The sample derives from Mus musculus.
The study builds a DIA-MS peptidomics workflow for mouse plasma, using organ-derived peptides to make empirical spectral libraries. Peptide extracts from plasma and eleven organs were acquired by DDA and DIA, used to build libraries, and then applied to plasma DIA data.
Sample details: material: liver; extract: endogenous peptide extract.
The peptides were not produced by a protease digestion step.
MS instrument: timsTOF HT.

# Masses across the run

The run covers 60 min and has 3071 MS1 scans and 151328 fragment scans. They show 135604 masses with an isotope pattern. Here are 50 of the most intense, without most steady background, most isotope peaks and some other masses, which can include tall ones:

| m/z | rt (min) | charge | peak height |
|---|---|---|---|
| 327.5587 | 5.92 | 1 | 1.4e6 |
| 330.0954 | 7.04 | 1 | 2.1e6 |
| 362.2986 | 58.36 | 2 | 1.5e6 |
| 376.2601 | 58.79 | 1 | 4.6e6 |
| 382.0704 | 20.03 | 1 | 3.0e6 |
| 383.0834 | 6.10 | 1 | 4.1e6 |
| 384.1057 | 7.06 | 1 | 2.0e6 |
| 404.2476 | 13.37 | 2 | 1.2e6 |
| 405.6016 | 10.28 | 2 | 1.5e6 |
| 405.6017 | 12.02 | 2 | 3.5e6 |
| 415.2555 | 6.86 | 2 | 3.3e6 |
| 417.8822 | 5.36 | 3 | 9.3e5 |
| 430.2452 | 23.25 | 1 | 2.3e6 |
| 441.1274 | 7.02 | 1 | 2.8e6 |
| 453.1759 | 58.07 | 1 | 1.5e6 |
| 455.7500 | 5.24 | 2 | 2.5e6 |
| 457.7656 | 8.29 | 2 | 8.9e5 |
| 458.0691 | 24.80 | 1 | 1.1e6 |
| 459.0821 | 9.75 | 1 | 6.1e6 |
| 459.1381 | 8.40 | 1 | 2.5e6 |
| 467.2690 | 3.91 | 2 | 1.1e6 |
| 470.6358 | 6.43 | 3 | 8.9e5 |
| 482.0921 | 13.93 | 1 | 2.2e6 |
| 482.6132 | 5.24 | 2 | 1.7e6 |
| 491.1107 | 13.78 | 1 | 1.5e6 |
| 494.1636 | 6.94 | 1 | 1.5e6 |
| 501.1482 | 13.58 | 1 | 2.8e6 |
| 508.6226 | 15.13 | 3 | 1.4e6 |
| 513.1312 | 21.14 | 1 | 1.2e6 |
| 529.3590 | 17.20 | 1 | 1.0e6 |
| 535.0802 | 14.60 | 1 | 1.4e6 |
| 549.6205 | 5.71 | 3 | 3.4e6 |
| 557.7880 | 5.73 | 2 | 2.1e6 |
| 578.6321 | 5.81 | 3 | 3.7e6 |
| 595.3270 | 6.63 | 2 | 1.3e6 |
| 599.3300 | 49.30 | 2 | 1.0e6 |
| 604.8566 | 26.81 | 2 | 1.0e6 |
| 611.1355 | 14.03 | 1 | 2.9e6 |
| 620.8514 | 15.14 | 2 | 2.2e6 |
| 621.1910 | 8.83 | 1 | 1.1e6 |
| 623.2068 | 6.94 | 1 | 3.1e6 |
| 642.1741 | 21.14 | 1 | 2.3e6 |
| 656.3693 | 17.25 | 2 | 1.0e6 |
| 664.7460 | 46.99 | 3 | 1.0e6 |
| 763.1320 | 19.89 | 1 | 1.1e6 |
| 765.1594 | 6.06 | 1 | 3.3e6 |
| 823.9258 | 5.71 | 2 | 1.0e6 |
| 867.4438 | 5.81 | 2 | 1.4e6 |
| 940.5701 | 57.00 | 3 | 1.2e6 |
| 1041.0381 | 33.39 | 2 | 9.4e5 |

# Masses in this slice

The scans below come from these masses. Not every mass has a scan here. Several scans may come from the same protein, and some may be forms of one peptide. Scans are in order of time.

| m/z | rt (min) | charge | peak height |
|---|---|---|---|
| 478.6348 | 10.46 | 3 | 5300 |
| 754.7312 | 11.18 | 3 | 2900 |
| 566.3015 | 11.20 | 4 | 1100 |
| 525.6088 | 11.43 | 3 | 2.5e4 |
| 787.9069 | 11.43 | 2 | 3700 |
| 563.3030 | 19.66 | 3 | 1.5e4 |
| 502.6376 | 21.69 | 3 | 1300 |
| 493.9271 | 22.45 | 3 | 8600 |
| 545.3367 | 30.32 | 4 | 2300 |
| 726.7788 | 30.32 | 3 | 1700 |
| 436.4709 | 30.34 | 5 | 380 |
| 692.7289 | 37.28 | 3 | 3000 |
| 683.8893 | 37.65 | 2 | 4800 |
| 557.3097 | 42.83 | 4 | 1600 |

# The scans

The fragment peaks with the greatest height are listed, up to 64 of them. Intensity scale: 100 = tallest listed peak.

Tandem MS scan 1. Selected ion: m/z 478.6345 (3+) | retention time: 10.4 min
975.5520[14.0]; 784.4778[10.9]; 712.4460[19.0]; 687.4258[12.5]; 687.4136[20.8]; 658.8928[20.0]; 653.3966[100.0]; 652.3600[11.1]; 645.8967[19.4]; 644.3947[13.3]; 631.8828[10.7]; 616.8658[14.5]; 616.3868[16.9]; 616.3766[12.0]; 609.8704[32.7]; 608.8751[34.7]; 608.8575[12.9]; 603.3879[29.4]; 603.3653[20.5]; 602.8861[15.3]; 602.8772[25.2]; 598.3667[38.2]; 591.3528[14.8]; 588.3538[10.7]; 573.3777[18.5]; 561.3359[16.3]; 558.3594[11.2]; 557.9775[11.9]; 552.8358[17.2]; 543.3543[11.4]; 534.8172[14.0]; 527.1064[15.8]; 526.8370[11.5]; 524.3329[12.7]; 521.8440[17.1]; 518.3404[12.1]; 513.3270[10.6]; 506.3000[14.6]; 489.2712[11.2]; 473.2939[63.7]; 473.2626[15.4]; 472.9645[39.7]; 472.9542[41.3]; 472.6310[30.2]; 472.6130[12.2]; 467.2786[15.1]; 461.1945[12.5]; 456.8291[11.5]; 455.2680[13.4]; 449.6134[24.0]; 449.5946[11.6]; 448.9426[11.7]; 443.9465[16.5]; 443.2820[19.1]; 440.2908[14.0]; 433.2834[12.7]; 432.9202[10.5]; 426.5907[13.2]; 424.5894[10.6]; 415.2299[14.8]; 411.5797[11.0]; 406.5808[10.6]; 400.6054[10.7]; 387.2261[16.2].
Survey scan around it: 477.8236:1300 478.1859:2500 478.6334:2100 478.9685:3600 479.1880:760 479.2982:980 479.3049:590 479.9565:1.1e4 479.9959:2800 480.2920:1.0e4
Top hit: KTYLKLNNKKLA
Certainty: almost certain
Protein: Regulator of microtubule dynamics protein 1 (Rmdn1, Q9DCV4)
Annotated peaks: 573.3777 y5, 687.4136 y6, 602.8772 y10++, 653.3966 y11++, 506.3000 b4, 975.5520 b8, 616.3766 b10++, 644.3947 y11-H2O++, 489.2712 b4-NH3, 472.6310 parent-H2O+++, 472.9542 parent-NH3+++, 472.9645 parent-H2O+++ iso1

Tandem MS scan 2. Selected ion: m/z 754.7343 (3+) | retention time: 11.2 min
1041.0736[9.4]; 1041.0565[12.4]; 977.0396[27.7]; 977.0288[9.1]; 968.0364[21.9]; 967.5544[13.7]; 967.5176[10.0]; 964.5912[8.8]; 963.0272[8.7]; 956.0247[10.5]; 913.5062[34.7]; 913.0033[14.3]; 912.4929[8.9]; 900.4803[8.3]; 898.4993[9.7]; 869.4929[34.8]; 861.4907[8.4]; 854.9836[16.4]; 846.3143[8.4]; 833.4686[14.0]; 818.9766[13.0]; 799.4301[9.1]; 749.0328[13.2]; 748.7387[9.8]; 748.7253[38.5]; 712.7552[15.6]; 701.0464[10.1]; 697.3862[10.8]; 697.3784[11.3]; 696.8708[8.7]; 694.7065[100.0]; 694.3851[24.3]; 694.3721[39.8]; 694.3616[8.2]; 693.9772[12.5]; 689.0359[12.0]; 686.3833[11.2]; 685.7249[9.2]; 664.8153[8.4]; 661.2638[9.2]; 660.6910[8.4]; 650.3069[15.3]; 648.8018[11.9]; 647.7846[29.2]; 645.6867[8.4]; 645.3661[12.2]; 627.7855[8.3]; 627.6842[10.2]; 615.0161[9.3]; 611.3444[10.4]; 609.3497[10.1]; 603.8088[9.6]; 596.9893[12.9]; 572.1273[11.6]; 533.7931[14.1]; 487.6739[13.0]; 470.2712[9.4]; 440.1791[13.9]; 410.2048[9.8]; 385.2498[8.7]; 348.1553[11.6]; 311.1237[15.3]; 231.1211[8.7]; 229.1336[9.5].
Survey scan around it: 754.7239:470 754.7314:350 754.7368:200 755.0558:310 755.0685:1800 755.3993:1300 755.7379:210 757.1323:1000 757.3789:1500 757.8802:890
Top hit: SSATVGPKAPAVGKKASQASQEY
Certainty: highly likely
Protein: Histone H2AX (H2ax, P27661)
Annotated peaks: 311.1237 y2, 799.4301 b9, 967.5176 b11, 533.7931 b12++, 833.4686 b18++, 912.4929 b20++, 1041.0565 b22++, 900.4803 y18-NH3++, 748.7253 parent-H2O+++

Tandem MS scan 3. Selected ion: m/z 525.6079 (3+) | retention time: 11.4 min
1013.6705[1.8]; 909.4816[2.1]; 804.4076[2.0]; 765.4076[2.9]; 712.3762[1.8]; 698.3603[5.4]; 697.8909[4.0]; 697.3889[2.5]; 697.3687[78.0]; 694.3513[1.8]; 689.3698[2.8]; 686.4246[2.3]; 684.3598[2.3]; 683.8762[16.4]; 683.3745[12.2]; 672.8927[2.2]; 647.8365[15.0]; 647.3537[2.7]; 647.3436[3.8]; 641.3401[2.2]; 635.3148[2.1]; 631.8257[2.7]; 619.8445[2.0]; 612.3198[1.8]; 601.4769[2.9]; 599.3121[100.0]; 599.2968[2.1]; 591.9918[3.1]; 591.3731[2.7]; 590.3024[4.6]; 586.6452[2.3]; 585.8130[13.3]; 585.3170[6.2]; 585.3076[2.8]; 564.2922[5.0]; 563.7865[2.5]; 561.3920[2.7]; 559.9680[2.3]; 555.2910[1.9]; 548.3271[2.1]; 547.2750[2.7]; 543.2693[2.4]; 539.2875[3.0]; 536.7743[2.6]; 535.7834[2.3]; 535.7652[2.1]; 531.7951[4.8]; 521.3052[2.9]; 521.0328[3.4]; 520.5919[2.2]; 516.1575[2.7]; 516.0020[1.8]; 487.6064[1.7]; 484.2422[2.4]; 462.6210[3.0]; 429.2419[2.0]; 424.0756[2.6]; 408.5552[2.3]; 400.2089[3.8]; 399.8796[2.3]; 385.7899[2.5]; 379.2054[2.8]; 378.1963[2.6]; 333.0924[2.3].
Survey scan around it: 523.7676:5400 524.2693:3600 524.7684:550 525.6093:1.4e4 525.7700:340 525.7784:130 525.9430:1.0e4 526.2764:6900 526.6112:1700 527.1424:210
Top hit: KGHYAERVGAGAPVY
Certainty: highly likely
Protein: Histone H2AX (H2ax, P27661)
Annotated peaks: 378.1963 y3, 563.7865 b11++, 599.3121 b12++, 647.8365 b13++, 697.3687 b14++, 536.7743 y11-NH3++, 590.3024 b12-H2O++

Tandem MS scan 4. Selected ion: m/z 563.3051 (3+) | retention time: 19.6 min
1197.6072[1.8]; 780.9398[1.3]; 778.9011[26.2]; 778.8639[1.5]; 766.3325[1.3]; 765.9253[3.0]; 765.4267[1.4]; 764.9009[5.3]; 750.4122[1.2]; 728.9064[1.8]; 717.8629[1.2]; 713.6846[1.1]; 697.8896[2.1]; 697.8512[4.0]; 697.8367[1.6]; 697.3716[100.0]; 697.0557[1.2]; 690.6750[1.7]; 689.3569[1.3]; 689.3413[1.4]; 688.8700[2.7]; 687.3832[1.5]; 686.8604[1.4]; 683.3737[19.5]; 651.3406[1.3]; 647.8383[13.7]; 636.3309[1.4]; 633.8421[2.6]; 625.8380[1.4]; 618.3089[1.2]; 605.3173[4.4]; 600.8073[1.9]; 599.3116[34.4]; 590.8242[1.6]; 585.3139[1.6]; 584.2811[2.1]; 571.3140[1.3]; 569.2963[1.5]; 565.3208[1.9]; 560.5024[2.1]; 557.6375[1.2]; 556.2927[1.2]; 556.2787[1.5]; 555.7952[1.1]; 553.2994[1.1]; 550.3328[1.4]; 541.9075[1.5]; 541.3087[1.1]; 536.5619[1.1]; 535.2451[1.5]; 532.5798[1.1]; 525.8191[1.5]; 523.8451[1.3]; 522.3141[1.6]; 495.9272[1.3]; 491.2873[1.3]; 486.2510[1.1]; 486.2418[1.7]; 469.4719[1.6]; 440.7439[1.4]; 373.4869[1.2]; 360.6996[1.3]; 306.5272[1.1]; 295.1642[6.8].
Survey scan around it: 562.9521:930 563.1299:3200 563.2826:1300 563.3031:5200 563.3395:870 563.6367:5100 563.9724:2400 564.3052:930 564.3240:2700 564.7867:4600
Against scan 3, the neutral mass is about 113.09 Da heavier. Recurring here: scan 3's b12++, b13++ and b14++. Shifted by that mass: scan 3's y3 to 491.2873 (y4 here).
Top hit: KGHYAERVGAGAPVYL
Certainty: highly likely
Protein: Histone H2AX (H2ax, P27661)
Annotated peaks: 295.1642 y2, 491.2873 y4, 683.3737 y13++, 486.2418 b4, 1197.6072 b12, 599.3116 b12++, 647.8383 b13++, 697.3716 b14++, 778.9011 b15++, 688.8700 b14-NH3++, 557.6375 parent-NH3+++

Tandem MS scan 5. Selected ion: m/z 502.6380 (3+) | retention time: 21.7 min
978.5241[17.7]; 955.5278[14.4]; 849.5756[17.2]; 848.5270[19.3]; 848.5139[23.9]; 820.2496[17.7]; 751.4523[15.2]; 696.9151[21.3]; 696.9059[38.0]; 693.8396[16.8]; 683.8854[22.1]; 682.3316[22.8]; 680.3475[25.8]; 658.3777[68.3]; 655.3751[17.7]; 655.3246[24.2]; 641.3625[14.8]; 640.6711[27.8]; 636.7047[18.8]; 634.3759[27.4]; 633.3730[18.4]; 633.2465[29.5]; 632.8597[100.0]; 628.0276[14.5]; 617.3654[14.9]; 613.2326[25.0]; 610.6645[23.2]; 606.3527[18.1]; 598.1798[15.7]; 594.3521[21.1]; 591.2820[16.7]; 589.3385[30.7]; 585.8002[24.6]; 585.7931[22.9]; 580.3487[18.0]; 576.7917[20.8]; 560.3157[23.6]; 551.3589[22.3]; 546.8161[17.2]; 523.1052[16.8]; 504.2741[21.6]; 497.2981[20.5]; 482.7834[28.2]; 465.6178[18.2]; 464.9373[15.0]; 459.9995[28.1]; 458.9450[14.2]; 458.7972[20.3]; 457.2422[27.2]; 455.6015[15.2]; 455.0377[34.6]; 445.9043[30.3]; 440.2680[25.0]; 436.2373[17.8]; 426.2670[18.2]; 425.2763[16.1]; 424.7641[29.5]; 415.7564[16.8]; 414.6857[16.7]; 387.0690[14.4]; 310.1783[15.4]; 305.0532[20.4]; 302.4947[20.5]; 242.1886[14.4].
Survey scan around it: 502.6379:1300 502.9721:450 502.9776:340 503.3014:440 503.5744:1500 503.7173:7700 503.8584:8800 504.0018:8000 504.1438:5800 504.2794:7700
Top hit: LKSTLDPSLKIYK
Certainty: almost certain
Protein: Coiled-coil domain-containing protein 134 (Ccdc134, Q8C7V8)
Annotated peaks: 310.1783 y2, 551.3589 y4, 848.5270 y7, 424.7641 y7++, 589.3385 y10++, 632.8597 y11++, 696.9059 y12++, 242.1886 b2, 658.3777 b6, 955.5278 b9, 415.7564 y7-H2O++, 580.3487 y10-H2O++, 641.3625 b6-NH3

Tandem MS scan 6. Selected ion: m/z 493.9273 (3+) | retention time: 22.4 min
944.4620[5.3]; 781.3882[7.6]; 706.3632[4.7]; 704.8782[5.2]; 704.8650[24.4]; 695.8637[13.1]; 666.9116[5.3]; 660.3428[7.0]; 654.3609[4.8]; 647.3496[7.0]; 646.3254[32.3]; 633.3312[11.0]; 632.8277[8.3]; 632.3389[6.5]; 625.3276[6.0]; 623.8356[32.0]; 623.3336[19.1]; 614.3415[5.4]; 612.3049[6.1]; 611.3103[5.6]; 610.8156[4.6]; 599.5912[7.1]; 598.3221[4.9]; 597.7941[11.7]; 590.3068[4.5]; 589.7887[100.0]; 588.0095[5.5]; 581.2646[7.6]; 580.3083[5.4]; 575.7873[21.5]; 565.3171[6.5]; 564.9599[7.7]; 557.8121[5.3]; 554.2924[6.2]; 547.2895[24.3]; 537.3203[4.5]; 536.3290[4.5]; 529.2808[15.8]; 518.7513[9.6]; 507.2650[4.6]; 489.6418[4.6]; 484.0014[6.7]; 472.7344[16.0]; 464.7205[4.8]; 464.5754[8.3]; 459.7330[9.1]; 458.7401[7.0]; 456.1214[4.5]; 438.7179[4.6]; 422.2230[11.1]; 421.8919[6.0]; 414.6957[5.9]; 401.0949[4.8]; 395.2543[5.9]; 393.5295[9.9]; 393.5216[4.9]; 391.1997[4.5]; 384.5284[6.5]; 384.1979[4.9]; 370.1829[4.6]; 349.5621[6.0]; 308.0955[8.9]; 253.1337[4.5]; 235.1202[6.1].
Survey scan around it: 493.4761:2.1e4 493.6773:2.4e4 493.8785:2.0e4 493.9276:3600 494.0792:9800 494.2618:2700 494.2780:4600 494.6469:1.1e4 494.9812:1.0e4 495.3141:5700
Top hit: AYMRMKYPHLVA
Certainty: almost certain
Protein: Dipeptidyl peptidase 2 (Dpp7, Q9ET22)
Annotated peaks: 536.3290 y5, 557.8121 y9++, 623.3336 y10++, 704.8650 y11++, 781.3882 b6, 391.1997 b6++, 944.4620 b7, 472.7344 b7++, 589.7887 b9++, 646.3254 b10++, 695.8637 b11++, 581.2646 b9-NH3++, 547.2895 internal MRMK

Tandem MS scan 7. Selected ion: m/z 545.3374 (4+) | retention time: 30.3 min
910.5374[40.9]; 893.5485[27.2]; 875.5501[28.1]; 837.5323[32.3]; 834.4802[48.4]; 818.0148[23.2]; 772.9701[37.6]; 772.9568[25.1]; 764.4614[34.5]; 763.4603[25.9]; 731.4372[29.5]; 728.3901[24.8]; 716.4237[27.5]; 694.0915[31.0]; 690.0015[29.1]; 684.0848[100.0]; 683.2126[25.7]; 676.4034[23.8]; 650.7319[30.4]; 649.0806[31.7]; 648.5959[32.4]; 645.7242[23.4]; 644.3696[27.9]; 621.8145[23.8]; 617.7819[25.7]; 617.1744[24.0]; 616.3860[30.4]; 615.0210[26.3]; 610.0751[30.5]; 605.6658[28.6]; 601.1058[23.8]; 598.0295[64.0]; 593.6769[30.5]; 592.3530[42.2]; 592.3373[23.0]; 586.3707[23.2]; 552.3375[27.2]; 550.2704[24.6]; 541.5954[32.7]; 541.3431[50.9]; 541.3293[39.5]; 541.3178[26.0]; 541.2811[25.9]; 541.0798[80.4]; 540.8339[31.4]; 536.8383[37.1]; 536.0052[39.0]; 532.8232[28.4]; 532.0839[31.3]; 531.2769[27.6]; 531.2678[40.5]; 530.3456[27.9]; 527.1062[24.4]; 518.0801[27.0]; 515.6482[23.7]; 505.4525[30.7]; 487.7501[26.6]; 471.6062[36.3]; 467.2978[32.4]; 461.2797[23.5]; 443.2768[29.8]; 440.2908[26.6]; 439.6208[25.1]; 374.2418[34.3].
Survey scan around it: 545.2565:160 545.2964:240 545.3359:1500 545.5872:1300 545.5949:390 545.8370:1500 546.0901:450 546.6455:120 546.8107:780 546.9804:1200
Top hit: KTYLKLNNKKLAAFWLVK
Certainty: almost certain
Protein: Regulator of microtubule dynamics protein 1 (Rmdn1, Q9DCV4)
Annotated peaks: 763.4603 y6, 834.4802 y7, 716.4237 y12++, 772.9701 y13++, 515.6482 y13+++, 893.5485 y15++, 684.0848 y17+++, 374.2418 b6++, 552.3375 b9++, 616.3860 b10++, 910.5374 b15++, 764.4614 y13-NH3++, 540.8339 parent-H2O++++, 541.0798 parent-NH3++++, 541.3293 parent-NH3++++ iso1

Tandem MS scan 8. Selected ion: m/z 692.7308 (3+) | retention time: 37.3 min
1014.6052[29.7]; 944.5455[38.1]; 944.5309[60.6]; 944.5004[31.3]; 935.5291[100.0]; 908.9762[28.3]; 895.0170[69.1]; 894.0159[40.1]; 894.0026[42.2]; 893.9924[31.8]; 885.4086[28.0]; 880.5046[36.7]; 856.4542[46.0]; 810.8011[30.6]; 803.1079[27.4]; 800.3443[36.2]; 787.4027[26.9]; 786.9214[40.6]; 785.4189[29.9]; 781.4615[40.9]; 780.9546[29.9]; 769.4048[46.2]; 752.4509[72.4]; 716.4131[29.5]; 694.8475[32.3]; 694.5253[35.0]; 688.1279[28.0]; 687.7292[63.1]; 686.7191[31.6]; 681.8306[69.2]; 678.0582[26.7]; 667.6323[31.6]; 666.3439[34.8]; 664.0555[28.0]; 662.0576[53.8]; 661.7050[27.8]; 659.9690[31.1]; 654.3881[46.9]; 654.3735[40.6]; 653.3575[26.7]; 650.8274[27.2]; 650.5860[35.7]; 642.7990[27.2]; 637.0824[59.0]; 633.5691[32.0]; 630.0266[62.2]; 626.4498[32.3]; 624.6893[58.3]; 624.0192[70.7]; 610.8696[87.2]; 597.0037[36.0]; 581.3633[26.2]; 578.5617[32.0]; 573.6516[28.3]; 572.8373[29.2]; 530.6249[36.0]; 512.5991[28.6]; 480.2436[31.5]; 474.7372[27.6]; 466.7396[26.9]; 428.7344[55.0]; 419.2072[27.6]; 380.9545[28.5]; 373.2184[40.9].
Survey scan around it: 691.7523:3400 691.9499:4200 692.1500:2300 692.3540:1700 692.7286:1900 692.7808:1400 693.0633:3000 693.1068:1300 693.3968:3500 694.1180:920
Top hit: GQKVLDSGAPIKIPVGPETLG
Certainty: highly likely
Protein: ATP synthase F(1) complex catalytic subunit beta, mitochondrial (Atp5f1b, P56480)
Annotated peaks: 419.2072 y4, 769.4048 y8, 610.8696 y12++, 785.4189 b8, 856.4542 b9, 428.7344 b9++, 654.3881 b13++, 752.4509 b15++, 780.9546 b16++, 894.0026 b18++, 944.5309 b19++, 935.5291 b19-H2O++, 686.7191 parent-H2O+++, 480.2436 internal PVGPE, 781.4615 b16++ iso1

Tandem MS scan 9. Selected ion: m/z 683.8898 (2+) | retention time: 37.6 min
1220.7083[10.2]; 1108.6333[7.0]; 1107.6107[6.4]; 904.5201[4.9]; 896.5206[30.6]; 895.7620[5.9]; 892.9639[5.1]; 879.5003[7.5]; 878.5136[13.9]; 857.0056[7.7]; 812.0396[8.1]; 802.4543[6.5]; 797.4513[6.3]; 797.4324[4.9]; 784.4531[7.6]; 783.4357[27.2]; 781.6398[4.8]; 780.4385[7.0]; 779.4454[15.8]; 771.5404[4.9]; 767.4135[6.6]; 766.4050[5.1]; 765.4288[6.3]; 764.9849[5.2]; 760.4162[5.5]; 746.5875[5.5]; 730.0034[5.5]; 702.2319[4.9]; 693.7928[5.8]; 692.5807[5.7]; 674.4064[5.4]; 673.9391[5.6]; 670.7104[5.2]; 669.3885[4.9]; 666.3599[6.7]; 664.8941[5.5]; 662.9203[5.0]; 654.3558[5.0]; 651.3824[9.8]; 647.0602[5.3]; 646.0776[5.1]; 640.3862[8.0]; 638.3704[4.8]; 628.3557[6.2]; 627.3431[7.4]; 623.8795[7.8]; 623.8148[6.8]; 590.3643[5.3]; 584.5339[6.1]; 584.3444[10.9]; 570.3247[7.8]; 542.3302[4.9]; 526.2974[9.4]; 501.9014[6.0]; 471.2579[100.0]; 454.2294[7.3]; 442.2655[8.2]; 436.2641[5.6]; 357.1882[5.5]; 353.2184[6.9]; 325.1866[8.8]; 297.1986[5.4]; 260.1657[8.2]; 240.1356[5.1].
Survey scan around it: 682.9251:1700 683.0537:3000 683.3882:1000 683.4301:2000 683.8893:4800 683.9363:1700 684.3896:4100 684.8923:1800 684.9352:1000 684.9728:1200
Top hit: GVTIAQGGVLPNIQ
Certainty: almost certain
Protein: Histone H2AX (H2ax, P27661) (or a close relative)
Annotated peaks: 471.2579 y4, 584.3444 y5, 797.4513 y8, 442.2655 b5, 570.3247 b6, 627.3431 b7, 783.4357 b9, 896.5206 b10, 1107.6107 b12, 1220.7083 b13, 454.2294 y4-NH3, 240.1356 b3-H2O, 353.2184 b4-H2O, 666.3599 b8-H2O, 765.4288 b9-H2O, 766.4050 b9-NH3, 878.5136 b10-H2O, 879.5003 b10-NH3, 542.3302 a6, 325.1866 internal LPN

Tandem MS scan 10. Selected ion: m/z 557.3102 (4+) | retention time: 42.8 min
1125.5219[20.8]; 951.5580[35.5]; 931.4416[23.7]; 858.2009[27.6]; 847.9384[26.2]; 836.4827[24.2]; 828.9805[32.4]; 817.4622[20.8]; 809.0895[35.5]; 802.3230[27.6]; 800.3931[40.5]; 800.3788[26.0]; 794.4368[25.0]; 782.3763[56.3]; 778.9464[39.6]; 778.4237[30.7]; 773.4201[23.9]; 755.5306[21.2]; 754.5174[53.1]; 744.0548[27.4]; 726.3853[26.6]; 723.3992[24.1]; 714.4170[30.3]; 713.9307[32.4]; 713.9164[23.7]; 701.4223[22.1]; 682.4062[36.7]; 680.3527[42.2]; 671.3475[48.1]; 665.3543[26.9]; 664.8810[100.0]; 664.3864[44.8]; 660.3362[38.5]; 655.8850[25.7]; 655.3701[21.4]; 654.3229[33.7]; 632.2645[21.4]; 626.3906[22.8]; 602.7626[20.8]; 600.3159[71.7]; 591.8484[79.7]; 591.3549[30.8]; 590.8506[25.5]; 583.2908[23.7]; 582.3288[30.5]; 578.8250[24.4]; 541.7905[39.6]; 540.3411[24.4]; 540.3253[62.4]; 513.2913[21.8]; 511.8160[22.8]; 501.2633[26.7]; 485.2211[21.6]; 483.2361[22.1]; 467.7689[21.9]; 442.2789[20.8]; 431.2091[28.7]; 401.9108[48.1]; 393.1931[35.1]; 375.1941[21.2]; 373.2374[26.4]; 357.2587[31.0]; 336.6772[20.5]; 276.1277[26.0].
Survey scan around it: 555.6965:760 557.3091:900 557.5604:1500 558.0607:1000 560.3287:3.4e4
Top hit: QPFQVAEVFTGHMGKLVPLK
Certainty: highly likely
Protein: ATP synthase F(1) complex catalytic subunit beta, mitochondrial (Atp5f1b, P56480)
Annotated peaks: 754.5174 y7, 511.8160 y9++, 540.3253 y10++, 590.8506 y11++, 664.3864 y12++, 713.9164 y13++, 778.4237 y14++, 600.3159 b5, 671.3475 b6, 800.3931 b7, 582.3288 y11-NH3++, 655.3701 y12-H2O++, 483.2361 b4-H2O, 583.2908 b5-NH3, 654.3229 b6-NH3, 782.3763 b7-H2O, 591.3549 y11++ iso1, 714.4170 y13++ iso1

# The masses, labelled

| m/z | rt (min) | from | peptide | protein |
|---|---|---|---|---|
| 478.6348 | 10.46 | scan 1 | KTYLKLNNKKLA | Rmdn1 |
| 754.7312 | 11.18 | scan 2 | SSATVGPKAPAVGKKASQASQEY | H2ax |
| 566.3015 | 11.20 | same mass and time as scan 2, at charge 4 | SSATVGPKAPAVGKKASQASQEY | H2ax |
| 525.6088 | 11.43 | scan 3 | KGHYAERVGAGAPVY | H2ax |
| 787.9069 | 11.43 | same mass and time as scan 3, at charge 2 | KGHYAERVGAGAPVY | H2ax |
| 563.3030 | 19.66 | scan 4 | KGHYAERVGAGAPVYL | H2ax |
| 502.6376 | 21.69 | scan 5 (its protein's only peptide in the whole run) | LKSTLDPSLKIYK | Ccdc134 (rests on one peptide) |
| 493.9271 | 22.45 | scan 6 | AYMRMKYPHLVA | Dpp7 |
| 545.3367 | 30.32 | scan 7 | KTYLKLNNKKLAAFWLVK | Rmdn1 |
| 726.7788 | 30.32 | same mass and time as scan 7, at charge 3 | KTYLKLNNKKLAAFWLVK | Rmdn1 |
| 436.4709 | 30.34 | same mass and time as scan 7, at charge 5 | KTYLKLNNKKLAAFWLVK | Rmdn1 |
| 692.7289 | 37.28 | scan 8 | GQKVLDSGAPIKIPVGPETLG | Atp5f1b |
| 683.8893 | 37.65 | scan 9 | GVTIAQGGVLPNIQ | H2ax (or a close relative) |
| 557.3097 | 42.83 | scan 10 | QPFQVAEVFTGHMGKLVPLK | Atp5f1b |

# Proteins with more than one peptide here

- Scans 1 and 7: 2 peptides of Regulator of microtubule dynamics protein 1 (Rmdn1, Q9DCV4). These scans cover residues 263-280 of its 305 residues.
- Scans 2, 3, 4 and 9: 4 peptides of Histone H2AX (H2ax, P27661). These scans cover residues 37-52, 100-113 and 121-143 of its 143 residues. 1 of the peptides could also come from a close relative.
- Scans 8 and 10: 2 peptides of ATP synthase F(1) complex catalytic subunit beta, mitochondrial (Atp5f1b, P56480). These scans cover residues 122-142 and 466-485 of its 529 residues.